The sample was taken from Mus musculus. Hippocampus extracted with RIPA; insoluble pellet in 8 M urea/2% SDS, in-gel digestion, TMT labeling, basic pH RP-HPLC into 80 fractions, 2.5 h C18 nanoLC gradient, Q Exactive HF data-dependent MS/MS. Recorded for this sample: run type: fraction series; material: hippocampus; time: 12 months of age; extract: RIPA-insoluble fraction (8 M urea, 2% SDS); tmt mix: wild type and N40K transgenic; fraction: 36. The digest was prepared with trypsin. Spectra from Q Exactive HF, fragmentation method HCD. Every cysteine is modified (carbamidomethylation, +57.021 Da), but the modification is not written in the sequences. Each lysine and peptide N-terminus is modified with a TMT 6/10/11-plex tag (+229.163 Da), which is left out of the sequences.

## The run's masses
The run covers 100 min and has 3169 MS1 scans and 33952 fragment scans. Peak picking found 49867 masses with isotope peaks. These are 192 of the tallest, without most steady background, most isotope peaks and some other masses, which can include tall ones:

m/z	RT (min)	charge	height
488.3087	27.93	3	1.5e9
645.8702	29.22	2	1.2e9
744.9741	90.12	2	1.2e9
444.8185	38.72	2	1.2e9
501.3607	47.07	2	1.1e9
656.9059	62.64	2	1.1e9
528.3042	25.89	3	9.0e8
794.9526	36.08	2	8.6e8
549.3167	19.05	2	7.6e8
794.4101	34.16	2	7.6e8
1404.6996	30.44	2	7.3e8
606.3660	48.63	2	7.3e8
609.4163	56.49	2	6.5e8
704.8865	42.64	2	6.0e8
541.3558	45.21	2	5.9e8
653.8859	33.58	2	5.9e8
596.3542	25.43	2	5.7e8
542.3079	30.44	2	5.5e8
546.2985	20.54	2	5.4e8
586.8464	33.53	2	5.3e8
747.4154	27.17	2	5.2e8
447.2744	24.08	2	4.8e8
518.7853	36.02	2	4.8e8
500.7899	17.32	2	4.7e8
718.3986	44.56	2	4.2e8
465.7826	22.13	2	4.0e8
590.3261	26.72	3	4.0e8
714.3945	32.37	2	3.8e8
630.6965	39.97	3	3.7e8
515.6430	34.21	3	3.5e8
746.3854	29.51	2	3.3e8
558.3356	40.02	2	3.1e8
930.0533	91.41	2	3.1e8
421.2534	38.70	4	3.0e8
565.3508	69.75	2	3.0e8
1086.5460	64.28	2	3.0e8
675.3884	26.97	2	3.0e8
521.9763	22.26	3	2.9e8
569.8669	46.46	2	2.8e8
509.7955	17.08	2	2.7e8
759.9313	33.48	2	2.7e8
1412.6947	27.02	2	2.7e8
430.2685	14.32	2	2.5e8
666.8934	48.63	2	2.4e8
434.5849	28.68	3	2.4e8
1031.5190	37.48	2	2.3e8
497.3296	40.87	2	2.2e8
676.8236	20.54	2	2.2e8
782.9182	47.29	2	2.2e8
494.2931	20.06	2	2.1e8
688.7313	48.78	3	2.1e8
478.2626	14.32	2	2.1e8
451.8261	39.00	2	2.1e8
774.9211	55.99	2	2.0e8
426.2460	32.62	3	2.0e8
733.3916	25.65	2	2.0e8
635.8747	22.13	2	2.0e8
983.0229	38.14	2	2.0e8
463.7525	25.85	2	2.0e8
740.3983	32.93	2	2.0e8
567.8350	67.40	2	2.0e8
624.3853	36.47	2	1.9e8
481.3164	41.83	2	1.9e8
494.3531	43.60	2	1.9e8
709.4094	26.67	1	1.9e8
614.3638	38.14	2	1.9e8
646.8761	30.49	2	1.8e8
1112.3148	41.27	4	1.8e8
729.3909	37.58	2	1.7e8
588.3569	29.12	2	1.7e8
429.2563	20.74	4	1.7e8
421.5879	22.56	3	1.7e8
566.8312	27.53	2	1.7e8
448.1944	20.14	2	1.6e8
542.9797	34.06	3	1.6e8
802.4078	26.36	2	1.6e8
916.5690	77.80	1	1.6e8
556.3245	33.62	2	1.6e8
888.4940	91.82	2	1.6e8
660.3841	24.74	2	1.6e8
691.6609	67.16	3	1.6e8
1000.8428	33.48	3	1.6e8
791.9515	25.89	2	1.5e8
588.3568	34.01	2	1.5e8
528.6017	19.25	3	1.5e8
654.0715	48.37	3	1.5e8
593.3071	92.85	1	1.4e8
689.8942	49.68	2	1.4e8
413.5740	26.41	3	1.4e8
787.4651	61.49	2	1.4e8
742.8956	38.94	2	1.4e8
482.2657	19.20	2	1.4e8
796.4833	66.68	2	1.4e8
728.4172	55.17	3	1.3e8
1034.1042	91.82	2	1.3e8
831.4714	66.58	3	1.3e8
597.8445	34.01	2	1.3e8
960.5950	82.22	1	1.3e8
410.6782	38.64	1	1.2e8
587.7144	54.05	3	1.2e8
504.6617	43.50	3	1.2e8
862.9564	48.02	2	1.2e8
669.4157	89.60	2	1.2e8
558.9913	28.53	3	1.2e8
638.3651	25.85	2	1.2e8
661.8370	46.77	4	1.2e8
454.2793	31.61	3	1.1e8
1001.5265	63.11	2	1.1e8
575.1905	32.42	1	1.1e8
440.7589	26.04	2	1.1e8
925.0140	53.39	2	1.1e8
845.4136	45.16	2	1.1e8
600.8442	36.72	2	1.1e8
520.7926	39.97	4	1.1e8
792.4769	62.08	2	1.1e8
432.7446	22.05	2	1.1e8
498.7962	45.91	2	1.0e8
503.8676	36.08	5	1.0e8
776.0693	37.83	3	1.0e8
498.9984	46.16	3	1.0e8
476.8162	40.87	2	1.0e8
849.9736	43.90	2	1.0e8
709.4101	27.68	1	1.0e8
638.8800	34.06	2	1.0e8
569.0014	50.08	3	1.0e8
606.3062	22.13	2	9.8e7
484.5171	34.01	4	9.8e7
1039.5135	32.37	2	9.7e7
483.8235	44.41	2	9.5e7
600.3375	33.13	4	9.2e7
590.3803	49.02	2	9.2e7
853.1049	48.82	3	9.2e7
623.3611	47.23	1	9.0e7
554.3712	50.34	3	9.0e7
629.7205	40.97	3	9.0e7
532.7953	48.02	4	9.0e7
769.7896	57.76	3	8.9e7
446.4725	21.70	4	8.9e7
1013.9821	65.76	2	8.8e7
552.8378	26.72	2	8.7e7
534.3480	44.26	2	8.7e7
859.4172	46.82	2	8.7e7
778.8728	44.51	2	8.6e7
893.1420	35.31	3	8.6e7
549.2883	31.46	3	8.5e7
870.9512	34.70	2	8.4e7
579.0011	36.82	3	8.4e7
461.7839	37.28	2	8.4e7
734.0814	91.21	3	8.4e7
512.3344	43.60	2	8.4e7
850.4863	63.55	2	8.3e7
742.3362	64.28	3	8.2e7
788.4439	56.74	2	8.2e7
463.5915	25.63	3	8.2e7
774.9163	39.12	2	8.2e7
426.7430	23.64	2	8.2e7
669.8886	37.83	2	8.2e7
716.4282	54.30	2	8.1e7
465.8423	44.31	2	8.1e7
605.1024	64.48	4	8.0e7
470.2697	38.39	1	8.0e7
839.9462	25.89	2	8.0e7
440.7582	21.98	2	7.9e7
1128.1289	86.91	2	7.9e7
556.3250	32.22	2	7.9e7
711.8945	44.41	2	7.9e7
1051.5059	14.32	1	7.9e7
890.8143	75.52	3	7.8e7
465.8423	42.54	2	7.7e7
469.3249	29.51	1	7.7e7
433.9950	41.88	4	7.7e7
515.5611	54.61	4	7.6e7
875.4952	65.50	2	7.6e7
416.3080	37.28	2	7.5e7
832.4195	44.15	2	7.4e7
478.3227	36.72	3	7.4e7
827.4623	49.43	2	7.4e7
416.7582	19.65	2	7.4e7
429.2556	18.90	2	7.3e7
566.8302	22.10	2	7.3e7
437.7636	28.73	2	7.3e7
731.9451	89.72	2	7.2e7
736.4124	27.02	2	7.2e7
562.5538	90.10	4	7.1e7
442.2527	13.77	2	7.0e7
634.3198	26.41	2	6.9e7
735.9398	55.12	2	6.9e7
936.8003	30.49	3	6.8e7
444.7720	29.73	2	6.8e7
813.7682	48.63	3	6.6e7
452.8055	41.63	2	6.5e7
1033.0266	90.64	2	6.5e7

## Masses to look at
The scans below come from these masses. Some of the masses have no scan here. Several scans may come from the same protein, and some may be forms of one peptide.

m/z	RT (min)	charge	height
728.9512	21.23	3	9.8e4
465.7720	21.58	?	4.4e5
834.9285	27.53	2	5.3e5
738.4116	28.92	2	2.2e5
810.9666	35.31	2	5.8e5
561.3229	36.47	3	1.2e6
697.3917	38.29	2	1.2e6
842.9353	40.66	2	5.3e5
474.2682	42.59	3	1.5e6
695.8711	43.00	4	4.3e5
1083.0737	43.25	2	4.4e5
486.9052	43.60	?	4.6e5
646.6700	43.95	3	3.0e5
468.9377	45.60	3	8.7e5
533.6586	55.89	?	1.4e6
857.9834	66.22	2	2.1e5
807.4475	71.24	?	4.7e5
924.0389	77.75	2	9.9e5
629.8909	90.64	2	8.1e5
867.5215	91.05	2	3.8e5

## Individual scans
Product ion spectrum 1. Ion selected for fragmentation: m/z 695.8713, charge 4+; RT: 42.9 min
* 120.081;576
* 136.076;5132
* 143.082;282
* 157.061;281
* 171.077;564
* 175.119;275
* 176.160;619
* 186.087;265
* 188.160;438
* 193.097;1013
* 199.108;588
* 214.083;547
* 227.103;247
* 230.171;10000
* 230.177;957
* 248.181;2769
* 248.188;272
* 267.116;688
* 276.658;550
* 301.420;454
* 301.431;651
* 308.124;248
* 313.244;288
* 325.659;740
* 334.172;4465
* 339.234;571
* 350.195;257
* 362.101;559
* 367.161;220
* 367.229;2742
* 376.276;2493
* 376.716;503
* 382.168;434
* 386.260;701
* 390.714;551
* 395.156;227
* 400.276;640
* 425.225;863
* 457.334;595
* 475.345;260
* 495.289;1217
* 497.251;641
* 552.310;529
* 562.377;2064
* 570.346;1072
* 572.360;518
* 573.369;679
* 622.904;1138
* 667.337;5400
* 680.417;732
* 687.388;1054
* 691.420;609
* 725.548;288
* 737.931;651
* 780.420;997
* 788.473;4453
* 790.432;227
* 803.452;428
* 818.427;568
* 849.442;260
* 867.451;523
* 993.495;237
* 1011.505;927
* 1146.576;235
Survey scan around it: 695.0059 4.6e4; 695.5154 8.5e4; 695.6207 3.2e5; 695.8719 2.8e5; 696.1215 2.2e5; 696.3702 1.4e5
Matched peaks:
376.28: y1+
475.35: y2+
562.38: y3+
691.42: y4+
788.47: y5+
573.37: y6++
622.90: y7++
680.42: y8++
737.93: y9++
803.45: y10++
367.23: b1+
495.29: b2+
552.31: b3+
276.66: b3++
667.34: b4+
334.17: b4++
780.42: b5+
390.71: b5++
867.45: b6+
1011.51: b8+
457.33: y2-H2O+
325.66: b4-NH3++
849.44: b6-H2O+
425.23: b6-H2O++
993.50: b8-H2O+
497.25: b8-H2O++
339.23: a1+
186.09: int(QG)
199.11: int(PE-CO)
227.10: int(PE)
308.12: int(SGY)
362.10: int(MDD)
395.16: int(SSGY)
572.36: int(DVK)
687.39: int(DDVK)
136.08: immonium Y
230.17: tag ion
Candidate: HQGDLSSGYMDDVKPESVK via the M+1 peak
Probability: 99%
Protein: TRAF-type zinc finger domain-containing protein 1 (Trafd1, Q3UDK1)

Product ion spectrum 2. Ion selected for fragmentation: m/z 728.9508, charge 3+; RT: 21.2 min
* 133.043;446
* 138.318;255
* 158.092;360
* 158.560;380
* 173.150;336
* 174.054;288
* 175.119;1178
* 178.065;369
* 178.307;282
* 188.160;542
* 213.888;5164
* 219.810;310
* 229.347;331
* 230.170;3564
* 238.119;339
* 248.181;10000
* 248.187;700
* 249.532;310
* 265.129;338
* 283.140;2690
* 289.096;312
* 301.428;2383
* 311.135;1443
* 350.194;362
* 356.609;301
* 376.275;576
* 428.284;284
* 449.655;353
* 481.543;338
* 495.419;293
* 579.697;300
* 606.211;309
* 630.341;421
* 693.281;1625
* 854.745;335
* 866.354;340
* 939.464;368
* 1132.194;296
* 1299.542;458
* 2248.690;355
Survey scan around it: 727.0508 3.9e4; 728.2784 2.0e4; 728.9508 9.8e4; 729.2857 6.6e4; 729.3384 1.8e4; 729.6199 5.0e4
Matched peaks: none made
Candidate: unknown

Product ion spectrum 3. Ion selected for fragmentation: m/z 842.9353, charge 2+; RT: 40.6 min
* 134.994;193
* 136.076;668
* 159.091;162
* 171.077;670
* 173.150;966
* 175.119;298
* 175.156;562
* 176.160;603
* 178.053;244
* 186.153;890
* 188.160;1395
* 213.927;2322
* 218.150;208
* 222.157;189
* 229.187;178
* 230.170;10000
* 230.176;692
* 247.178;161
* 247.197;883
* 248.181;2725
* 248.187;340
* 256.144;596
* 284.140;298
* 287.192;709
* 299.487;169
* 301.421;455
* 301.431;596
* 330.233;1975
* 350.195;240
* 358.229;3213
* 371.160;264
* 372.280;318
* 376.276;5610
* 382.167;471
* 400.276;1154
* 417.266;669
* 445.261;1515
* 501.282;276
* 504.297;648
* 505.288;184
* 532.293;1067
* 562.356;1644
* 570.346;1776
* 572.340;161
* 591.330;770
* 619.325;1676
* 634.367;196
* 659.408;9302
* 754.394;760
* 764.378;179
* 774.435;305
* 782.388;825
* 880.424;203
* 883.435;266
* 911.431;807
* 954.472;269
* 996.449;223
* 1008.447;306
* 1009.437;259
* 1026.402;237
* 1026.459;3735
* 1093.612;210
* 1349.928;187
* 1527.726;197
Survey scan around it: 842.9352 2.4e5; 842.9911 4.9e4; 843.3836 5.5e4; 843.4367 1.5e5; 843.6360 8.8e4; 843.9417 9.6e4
Matched peaks:
376.28: y1+
562.36: y2+
659.41: y3+
774.44: y4+
358.23: b1+
445.26: b2+
532.29: b3+
619.33: b4+
782.39: b5+
911.43: b6+
1026.46: b7+
764.38: b5-H2O+
1008.45: b7-H2O+
1009.44: b7-NH3+
330.23: a1+
417.27: a2+
504.30: a3+
591.33: a4+
754.39: a5+
883.44: a6+
256.14: int(PW-CO)
284.14: int(PW)
136.08: immonium Y
159.09: immonium W
230.17: tag ion
Candidate: QSSSYEDPWK
Probability: 99%
Protein: RalBP1-associated Eps domain-containing protein 1 (Reps1, O54916)

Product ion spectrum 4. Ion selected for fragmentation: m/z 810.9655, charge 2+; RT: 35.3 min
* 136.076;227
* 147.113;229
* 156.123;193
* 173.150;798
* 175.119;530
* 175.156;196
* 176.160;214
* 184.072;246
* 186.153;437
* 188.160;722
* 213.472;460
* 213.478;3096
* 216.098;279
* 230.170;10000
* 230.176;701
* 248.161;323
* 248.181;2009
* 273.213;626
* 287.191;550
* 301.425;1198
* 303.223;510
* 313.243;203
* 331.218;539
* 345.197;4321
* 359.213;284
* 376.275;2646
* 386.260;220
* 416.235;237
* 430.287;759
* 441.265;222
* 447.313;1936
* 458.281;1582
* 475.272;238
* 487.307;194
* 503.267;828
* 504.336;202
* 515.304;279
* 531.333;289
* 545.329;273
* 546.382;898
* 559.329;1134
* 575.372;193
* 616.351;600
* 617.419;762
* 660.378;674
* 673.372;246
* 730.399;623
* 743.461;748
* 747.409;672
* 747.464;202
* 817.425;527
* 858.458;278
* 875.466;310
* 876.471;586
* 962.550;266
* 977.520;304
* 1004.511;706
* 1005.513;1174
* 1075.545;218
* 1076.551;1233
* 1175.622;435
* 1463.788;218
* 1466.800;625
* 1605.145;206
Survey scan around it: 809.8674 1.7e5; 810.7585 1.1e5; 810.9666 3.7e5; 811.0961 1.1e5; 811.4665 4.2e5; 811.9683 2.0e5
Matched peaks:
376.28: y1+
447.31: y2+
546.38: y3+
617.42: y4+
345.20: b1+
458.28: b2+
559.33: b3+
660.38: b4+
747.41: b5+
875.47: b6+
1004.51: b7+
1075.55: b8+
430.29: a2+
531.33: a3+
230.17: tag ion
Candidate: DLTTSQEAVAK
Probability: 99%
Protein: TBC1 domain family member 31 (Tbc1d31, Q6NXY1)

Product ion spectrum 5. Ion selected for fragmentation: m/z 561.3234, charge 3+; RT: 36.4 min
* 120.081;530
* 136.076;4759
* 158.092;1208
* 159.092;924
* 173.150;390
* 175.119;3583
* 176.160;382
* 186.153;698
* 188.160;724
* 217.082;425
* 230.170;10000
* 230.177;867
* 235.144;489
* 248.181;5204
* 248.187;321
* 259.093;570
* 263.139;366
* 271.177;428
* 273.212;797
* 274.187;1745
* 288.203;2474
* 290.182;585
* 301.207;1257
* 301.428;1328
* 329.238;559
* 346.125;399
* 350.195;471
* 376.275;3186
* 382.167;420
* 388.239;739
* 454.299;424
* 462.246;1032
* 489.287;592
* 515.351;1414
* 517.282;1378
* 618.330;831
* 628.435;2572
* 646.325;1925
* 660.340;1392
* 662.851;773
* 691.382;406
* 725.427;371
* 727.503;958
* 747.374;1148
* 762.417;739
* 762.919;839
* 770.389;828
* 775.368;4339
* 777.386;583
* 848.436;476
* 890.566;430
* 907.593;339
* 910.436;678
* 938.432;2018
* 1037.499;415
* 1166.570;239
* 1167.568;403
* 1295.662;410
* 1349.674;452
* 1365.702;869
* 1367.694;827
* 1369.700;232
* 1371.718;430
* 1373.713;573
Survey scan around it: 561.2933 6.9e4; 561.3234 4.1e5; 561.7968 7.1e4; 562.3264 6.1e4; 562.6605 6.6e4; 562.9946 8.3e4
Matched peaks:
376.28: y1+
907.59: y5+
454.30: y5++
691.38: y9++
301.21: b1+
388.24: b2+
517.28: b3+
646.33: b4+
775.37: b5+
938.43: b6+
1037.50: b7+
515.35: y2-NH3+
628.44: y3-NH3+
727.50: y4-NH3+
890.57: y5-NH3+
273.21: a1+
489.29: a3+
618.33: a4+
747.37: a5+
910.44: a6+
346.13: int(SEE)
136.08: immonium Y
230.17: tag ion
Candidate: ASEEEYVIRK
Probability: 99%
Protein: Rho guanine nucleotide exchange factor 6 (Arhgef6, Q8K4I3)

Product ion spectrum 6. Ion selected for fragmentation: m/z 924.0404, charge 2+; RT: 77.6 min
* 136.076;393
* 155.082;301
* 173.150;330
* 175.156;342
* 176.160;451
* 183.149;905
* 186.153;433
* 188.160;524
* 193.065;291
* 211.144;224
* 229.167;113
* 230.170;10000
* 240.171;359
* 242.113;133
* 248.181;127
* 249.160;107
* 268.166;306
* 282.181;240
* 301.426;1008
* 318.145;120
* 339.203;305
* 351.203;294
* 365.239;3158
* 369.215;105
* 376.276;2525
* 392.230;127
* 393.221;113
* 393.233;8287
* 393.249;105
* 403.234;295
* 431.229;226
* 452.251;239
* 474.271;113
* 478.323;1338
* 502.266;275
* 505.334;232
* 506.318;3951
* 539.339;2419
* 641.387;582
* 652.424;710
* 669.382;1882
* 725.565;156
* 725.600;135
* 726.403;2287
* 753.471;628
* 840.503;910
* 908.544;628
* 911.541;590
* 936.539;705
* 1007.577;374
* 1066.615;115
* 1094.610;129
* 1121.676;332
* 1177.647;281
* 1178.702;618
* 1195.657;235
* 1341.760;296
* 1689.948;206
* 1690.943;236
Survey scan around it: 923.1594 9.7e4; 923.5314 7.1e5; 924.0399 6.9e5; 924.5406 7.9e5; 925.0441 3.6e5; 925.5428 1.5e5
Matched peaks:
376.28: y1+
539.34: y2+
652.42: y3+
753.47: y4+
840.50: y5+
911.54: y6+
1121.68: y8+
1178.70: y9+
1341.76: y10+
393.23: b1+
506.32: b2+
669.38: b3+
726.40: b4+
936.54: b6+
1007.58: b7+
1094.61: b8+
1195.66: b9+
1177.65: b9-H2O+
365.24: a1+
478.32: a2+
641.39: a3+
908.54: a6+
1066.62: a8+
155.08: int(GP)
183.15: int(PI-CO)
211.14: int(PI)
268.17: int(GPI)
282.18: int(PIA)
318.15: int(YGP)
339.20: int(GPIA)
369.22: int(PIAS)
431.23: int(IYGP)
136.08: immonium Y
230.17: tag ion
Candidate: YIYGPIASTIYK
Probability: 99%
Protein: Mast cell carboxypeptidase A (Cpa3, P15089)

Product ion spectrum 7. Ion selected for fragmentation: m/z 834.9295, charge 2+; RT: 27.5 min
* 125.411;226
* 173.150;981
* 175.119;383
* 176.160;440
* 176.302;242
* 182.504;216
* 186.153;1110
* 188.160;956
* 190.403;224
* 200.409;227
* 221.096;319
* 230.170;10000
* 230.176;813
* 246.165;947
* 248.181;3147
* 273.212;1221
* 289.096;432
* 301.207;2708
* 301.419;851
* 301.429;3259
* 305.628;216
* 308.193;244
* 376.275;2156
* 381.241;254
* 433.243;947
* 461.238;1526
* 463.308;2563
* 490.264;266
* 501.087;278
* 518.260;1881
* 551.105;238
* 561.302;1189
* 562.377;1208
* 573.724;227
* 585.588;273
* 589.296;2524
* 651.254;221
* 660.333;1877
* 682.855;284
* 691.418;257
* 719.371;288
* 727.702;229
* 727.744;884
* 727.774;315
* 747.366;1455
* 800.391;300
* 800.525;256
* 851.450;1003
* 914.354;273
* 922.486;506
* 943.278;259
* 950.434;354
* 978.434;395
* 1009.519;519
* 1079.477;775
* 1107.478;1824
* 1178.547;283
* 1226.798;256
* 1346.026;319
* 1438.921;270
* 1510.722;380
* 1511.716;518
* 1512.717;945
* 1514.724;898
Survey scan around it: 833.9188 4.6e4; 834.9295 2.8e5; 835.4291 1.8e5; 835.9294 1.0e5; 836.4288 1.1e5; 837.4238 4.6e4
Matched peaks:
376.28: y1+
463.31: y2+
562.38: y3+
691.42: y4+
851.45: y5+
922.49: y6+
1009.52: y7+
301.21: b1+
461.24: b2+
518.26: b3+
589.30: b4+
660.33: b5+
747.37: b6+
978.43: b8+
1107.48: b9+
800.39: b7-H2O+
273.21: a1+
433.24: a2+
490.26: a3+
561.30: a4+
719.37: a6+
950.43: a8+
1079.48: a9+
289.10: int(CGA)
230.17: tag ion
Candidate: ACGAASACEVSK
Probability: 99%
Protein: Rho GTPase-activating protein 21 (Arhgap21, Q6DFV3)

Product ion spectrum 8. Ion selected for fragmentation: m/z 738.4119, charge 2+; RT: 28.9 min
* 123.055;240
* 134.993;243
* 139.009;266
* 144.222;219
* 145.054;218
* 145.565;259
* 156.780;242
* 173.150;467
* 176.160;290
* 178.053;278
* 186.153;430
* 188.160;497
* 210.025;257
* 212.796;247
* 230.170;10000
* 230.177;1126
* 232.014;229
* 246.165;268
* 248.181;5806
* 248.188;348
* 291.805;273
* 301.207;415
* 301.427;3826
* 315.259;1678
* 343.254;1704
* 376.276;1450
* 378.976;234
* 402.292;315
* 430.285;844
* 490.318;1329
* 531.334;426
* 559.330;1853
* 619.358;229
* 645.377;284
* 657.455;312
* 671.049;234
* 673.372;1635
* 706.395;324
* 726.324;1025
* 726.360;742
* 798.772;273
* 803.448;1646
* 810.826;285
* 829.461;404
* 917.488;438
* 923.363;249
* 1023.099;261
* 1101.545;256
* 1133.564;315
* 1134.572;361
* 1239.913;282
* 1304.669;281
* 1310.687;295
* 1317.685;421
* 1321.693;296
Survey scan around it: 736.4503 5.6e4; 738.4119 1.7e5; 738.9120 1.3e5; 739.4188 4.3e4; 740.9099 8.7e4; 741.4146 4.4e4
Matched peaks:
376.28: y1+
490.32: y2+
619.36: y3+
706.40: y4+
803.45: y5+
917.49: y6+
1133.56: y8+
343.25: b1+
430.29: b2+
559.33: b3+
673.37: b4+
315.26: a1+
402.29: a2+
531.33: a3+
645.38: a4+
230.17: tag ion
1134.57: y8+ M+1
Candidate: LSENPSENK
Probability: 99%
Protein: Vacuolar protein sorting-associated protein 8 homolog (Vps8, Q0P5W1)

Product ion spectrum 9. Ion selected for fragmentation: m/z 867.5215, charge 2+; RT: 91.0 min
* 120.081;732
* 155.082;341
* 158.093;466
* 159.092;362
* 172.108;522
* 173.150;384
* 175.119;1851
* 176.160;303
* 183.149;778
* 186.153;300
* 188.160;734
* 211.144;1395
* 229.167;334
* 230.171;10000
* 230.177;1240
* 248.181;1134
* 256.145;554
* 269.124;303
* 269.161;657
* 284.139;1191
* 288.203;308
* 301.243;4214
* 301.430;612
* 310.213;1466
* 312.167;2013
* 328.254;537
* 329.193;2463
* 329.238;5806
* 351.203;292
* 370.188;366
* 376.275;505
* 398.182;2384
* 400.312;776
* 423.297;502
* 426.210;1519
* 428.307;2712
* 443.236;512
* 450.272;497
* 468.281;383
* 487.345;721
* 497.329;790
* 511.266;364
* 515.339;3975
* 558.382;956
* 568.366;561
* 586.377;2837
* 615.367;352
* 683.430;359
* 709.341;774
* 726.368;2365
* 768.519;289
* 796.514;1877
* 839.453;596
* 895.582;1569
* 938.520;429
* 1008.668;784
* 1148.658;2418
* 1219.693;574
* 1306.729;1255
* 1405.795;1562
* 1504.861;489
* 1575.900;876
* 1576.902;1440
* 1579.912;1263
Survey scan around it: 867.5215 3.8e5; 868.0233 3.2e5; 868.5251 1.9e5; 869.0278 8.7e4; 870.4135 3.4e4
Matched peaks:
175.12: y1+
329.19: y3+
443.24: y4+
726.37: y6+
839.45: y7+
938.52: y8+
1148.66: y10+
1219.69: y11+
1306.73: y12+
1405.80: y13+
329.24: b1+
428.31: b2+
515.34: b3+
586.38: b4+
683.43: b5+
796.51: b6+
895.58: b7+
1008.67: b8+
158.09: y1-NH3+
312.17: y3-NH3+
426.21: y4-NH3+
709.34: y6-NH3+
497.33: b3-H2O+
568.37: b4-H2O+
301.24: a1+
400.31: a2+
487.35: a3+
558.38: a4+
768.52: a6+
155.08: int(PG)
183.15: int(PL-CO)
211.14: int(PL)
256.15: int(PW-CO)
269.12: int(NPG)
284.14: int(PW)
310.21: int(PLV)
398.18: int(PWN)
423.30: int(PLVL)
511.27: int(LPWN)
159.09: immonium W
230.17: tag ion
Candidate: VVSAPLVLPWNPGR
Probability: 99%
Protein: Leucine rich repeat protein 2, neuronal (Lrrn2, Q6PHP6)

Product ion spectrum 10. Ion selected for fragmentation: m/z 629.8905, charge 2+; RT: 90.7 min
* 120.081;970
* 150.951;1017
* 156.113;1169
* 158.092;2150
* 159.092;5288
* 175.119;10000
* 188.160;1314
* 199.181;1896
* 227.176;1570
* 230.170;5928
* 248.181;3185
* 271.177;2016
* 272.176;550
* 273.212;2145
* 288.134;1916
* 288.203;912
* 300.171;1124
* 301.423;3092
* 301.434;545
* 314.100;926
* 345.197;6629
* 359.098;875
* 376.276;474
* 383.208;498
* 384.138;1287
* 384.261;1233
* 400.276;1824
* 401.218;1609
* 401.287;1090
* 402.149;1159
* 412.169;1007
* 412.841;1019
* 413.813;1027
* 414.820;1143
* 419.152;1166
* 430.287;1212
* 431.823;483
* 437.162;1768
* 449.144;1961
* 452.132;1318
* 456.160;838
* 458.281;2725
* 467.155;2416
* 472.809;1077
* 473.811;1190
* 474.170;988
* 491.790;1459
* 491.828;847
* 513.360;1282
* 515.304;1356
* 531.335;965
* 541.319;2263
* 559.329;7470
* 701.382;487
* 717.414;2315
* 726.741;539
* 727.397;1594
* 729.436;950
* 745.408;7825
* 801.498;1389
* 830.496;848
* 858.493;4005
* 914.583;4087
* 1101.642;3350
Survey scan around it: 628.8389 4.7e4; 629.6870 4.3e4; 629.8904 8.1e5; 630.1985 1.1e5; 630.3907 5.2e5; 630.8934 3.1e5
Matched peaks:
175.12: y1+
288.20: y2+
401.29: y3+
801.50: y6+
914.58: y7+
345.20: b1+
458.28: b2+
559.33: b3+
745.41: b4+
858.49: b5+
158.09: y1-NH3+
271.18: y2-NH3+
384.26: y3-NH3+
541.32: b3-H2O+
727.40: b4-H2O+
430.29: a2+
531.34: a3+
717.41: a4+
830.50: a5+
199.18: int(IL-CO)
227.18: int(IL)
272.18: int(WI-CO)
288.13: int(TW)
300.17: int(WI)
383.21: int(ITW-H2O)
401.22: int(ITW)
159.09: immonium W
230.17: tag ion
Candidate: DITWILLR
Probability: 99%
Protein: Vascular endothelial growth factor receptor 1 (Flt1, P35969)

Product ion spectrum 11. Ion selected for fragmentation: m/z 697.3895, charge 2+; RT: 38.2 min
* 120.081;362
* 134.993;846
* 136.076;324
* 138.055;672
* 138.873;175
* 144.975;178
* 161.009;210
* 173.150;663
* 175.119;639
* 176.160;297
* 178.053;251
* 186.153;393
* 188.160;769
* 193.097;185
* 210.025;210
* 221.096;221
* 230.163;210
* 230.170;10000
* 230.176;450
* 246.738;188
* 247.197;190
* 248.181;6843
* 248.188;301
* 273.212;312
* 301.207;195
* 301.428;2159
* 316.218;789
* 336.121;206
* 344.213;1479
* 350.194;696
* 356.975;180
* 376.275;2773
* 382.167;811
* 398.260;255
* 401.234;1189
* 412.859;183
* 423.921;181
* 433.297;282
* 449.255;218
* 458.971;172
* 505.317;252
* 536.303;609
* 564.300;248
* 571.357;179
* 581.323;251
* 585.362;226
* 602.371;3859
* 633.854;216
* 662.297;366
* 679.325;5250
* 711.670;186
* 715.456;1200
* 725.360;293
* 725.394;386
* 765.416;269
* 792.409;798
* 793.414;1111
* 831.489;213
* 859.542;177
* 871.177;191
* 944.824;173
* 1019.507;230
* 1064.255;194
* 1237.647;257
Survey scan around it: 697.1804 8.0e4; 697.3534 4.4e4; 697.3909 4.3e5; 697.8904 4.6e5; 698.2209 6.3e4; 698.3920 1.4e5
Matched peaks:
376.28: y1+
505.32: y2+
602.37: y3+
715.46: y4+
344.21: b1+
401.23: b2+
564.30: b3+
679.33: b4+
792.41: b5+
662.30: b4-NH3+
316.22: a1+
536.30: a3+
336.12: int(GYD)
136.08: immonium Y
230.17: tag ion
Candidate: NGYDLPEK
Probability: 99%
Protein: RalBP1-associated Eps domain-containing protein 1 (Reps1, O54916)

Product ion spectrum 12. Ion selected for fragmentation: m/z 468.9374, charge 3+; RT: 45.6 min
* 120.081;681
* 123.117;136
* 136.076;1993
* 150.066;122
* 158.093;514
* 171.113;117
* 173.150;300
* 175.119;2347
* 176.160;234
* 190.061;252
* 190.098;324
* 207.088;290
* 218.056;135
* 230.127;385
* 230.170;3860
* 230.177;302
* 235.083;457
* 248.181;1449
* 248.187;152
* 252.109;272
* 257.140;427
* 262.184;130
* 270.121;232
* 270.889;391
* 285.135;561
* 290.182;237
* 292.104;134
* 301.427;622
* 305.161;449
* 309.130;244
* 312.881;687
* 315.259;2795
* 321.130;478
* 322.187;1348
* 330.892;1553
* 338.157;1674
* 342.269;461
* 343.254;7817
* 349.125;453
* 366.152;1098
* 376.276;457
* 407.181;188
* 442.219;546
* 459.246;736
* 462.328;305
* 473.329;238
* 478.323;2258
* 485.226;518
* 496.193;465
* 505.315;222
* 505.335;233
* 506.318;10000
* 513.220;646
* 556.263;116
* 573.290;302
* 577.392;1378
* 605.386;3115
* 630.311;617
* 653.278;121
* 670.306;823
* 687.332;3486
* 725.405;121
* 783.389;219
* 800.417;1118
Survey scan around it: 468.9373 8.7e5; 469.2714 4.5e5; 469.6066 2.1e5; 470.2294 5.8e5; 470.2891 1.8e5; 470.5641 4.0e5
Matched peaks:
175.12: y1+
322.19: y2+
459.25: y3+
230.13: y3++
573.29: y4+
630.31: y5+
687.33: y6+
800.42: y7+
343.25: b1+
506.32: b2+
605.39: b3+
158.09: y1-NH3+
305.16: y2-NH3+
442.22: y3-NH3+
556.26: y4-NH3+
670.31: y6-NH3+
783.39: y7-NH3+
315.26: a1+
478.32: a2+
577.39: a3+
171.11: int(IG)
252.11: int(NH)
257.14: int(HF-CO)
285.14: int(HF)
309.13: int(GNH)
366.15: int(GGNH)
120.08: immonium F
136.08: immonium Y
230.17: tag ion
Candidate: LYVIGGNHFR
Probability: 99%
Protein: Kelch-like protein 9 (Klhl9, Q6ZPT1) (or a close relative)

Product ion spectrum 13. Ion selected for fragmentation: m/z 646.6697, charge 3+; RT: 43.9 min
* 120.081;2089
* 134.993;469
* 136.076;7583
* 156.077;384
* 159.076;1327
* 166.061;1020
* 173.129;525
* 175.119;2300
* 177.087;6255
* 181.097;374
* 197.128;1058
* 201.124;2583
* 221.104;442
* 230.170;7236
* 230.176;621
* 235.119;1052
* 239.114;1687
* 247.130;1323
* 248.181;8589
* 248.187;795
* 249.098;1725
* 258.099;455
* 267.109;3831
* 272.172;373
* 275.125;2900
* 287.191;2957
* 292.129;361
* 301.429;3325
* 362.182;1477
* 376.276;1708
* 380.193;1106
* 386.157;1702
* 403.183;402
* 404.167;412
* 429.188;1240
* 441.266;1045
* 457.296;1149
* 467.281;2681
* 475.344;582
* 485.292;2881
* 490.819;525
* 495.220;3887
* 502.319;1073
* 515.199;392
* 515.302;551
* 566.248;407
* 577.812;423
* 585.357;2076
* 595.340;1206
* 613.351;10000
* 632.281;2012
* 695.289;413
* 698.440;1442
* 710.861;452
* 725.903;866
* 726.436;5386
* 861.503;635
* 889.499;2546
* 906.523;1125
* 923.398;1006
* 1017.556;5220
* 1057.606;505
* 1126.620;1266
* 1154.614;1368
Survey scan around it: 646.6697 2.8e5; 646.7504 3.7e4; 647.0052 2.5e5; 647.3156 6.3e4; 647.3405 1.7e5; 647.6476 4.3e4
Matched peaks:
177.09: y2+
287.19: b1+
485.29: b3+
613.35: b4+
726.44: b5+
889.50: b6+
1017.56: b7+
1154.61: b8+
577.81: b8++
710.86: b10++
159.08: y2-H2O+
467.28: b3-H2O+
595.34: b4-H2O+
457.30: a3+
585.36: a4+
698.44: a5+
861.50: a6+
1126.62: a8+
173.13: int(LS-CO)
201.12: int(LS)
239.11: int(HE-CO)
247.13: int(HH-CO)
249.10: int(HE-H2O)
267.11: int(HE)
275.13: int(HH)
292.13: int(YQ)
362.18: int(HEL-H2O)
380.19: int(HEL)
386.16: int(HHE-H2O)
403.18: int(QHH)
404.17: int(HHE)
429.19: int(YQH)
495.22: int(HELD)
566.25: int(YQHH)
136.08: immonium Y
230.17: tag ion
Candidate: GPTQIYQHHELDLSA
Probability: 99%
Protein: Leucine-rich repeat LGI family member 4 (Lgi4, Q8K1S1)

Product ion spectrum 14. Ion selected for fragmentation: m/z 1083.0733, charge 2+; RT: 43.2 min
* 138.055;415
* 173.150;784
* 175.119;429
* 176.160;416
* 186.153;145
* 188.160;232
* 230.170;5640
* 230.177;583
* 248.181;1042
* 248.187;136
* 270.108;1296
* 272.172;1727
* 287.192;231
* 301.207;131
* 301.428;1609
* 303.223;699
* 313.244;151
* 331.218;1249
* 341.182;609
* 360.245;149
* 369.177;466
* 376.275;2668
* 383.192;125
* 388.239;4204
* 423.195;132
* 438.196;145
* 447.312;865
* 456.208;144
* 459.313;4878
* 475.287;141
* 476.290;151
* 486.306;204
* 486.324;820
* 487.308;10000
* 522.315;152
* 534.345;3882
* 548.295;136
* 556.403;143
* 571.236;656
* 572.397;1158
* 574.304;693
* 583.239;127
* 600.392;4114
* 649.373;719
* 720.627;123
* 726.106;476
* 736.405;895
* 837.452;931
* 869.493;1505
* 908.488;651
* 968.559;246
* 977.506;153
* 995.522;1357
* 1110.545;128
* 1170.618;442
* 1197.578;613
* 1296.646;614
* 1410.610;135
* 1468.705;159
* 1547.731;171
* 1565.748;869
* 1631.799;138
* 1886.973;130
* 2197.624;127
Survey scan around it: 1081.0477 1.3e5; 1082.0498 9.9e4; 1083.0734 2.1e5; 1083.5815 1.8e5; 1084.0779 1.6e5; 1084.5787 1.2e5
Matched peaks:
376.28: y1+
447.31: y2+
534.35: y3+
649.37: y4+
736.41: y5+
837.45: y6+
908.49: y7+
995.52: y8+
1110.55: y9+
1197.58: y10+
1296.65: y11+
1468.71: y13+
1565.75: y14+
331.22: b1+
388.24: b2+
487.31: b3+
600.39: b4+
869.49: b7+
968.56: b8+
1170.62: b10+
1631.80: b15+
977.51: y8-H2O+
1547.73: y14-H2O+
303.22: a1+
360.25: a2+
459.31: a3+
572.40: a4+
270.11: int(PGD)
369.18: int(PGDV)
383.19: int(LPGD)
456.21: int(PGDVS)
571.24: int(PGDVSD)
230.17: tag ion
Candidate: TGVLPGDVSDSATSDSAK
Probability: 99%
Protein: Rho GTPase-activating protein 21 (Arhgap21, Q6DFV3)

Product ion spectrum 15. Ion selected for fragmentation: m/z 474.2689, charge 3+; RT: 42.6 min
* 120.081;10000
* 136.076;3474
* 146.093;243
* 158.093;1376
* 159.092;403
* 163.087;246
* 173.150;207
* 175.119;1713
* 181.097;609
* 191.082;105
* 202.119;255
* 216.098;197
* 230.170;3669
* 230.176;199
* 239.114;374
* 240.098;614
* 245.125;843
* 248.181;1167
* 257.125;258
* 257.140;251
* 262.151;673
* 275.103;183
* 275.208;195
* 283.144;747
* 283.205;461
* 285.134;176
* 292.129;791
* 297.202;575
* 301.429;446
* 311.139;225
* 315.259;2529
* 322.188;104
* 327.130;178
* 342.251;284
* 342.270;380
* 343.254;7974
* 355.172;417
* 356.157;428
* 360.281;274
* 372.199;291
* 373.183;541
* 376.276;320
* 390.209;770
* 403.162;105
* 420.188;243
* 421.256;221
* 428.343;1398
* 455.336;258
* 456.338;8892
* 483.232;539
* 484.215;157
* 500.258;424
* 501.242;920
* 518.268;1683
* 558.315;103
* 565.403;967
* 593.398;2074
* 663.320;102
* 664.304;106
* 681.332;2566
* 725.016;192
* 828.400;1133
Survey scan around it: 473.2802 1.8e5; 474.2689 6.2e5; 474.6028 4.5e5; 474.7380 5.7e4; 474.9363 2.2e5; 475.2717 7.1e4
Matched peaks:
175.12: y1+
262.15: y2+
390.21: y3+
518.27: y4+
681.33: y5+
828.40: y6+
483.23: y7++
343.25: b1+
456.34: b2+
593.40: b3+
297.20: b3++
158.09: y1-NH3+
245.13: y2-NH3+
372.20: y3-H2O+
373.18: y3-NH3+
500.26: y4-H2O+
501.24: y4-NH3+
663.32: y5-H2O+
664.30: y5-NH3+
315.26: a1+
428.34: a2+
565.40: a3+
216.10: int(QS)
257.13: int(QQ)
257.14: int(HF-CO)
283.14: int(FY-CO)
285.13: int(HF)
292.13: int(YQ)
311.14: int(FY)
420.19: int(YQQ)
120.08: immonium F
136.08: immonium Y
230.17: tag ion
Candidate: LLHFYQQSR
Probability: 99%
Protein: RAS guanyl-releasing protein 2 (Rasgrp2, Q9QUG9)

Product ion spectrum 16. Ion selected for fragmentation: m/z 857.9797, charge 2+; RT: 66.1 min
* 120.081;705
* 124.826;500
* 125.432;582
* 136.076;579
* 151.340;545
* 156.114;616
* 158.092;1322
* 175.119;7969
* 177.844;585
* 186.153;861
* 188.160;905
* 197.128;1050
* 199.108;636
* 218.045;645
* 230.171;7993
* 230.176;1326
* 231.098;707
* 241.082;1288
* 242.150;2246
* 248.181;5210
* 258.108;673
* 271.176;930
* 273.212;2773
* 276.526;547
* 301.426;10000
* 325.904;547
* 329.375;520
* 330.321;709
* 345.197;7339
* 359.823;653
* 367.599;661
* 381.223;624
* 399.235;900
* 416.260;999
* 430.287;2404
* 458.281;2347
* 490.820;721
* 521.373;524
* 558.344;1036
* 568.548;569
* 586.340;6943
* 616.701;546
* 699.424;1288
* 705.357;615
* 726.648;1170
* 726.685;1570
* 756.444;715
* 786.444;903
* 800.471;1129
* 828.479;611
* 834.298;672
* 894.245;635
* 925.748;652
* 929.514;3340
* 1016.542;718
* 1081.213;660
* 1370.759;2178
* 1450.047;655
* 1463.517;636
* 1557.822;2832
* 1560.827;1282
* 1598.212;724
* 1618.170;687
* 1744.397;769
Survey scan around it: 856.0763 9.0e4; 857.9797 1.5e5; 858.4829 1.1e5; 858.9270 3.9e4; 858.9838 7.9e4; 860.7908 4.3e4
Matched peaks:
175.12: y1+
416.26: y3+
786.44: y6+
1016.54: y8+
1370.76: y11+
345.20: b1+
458.28: b2+
586.34: b3+
699.42: b4+
800.47: b5+
929.51: b6+
158.09: y1-NH3+
271.18: y2-NH3+
399.24: y3-NH3+
430.29: a2+
558.34: a3+
231.10: int(TE)
242.15: int(LQ)
258.11: int(QE)
230.17: tag ion
Candidate: DLQITEIQEQLR
Probability: 99%
Protein: BRCA1-associated protein (Brap, Q99MP8)

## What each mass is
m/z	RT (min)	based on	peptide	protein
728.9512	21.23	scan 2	not assigned	-
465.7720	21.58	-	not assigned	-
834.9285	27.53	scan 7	ACGAASACEVSK	Arhgap21
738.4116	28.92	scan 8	LSENPSENK	Vps8
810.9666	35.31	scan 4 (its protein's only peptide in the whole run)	DLTTSQEAVAK	Tbc1d31 (rests on one peptide)
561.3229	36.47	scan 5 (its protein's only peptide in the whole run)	ASEEEYVIRK	Arhgef6 (rests on one peptide)
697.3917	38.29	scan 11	NGYDLPEK	Reps1
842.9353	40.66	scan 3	QSSSYEDPWK	Reps1
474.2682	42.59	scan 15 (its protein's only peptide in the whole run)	LLHFYQQSR	Rasgrp2 (rests on one peptide)
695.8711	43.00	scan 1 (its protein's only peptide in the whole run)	HQGDLSSGYMDDVKPESVK via the M+1 peak	Trafd1 (rests on one peptide)
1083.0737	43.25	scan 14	TGVLPGDVSDSATSDSAK	Arhgap21
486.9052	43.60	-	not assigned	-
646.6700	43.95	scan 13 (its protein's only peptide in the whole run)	GPTQIYQHHELDLSA	Lgi4 (rests on one peptide)
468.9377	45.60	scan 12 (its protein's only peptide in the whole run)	LYVIGGNHFR	Klhl9 (or a close relative) (rests on one peptide)
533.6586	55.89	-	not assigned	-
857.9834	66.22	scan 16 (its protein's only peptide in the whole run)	DLQITEIQEQLR	Brap (rests on one peptide)
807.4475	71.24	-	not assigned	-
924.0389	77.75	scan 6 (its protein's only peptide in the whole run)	YIYGPIASTIYK	Cpa3 (rests on one peptide)
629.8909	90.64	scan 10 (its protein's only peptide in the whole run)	DITWILLR	Flt1 (rests on one peptide)
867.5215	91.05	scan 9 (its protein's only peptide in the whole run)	VVSAPLVLPWNPGR	Lrrn2 (rests on one peptide)

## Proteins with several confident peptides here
- Scans 3 and 11: 2 peptides of RalBP1-associated Eps domain-containing protein 1 (Reps1, O54916). These scans cover residues 271-280 and 355-362 of its 795 residues.
- Scans 7 and 14: 2 peptides of Rho GTPase-activating protein 21 (Arhgap21, Q6DFV3). These scans cover residues 19-30 and 1369-1386 of its 1945 residues.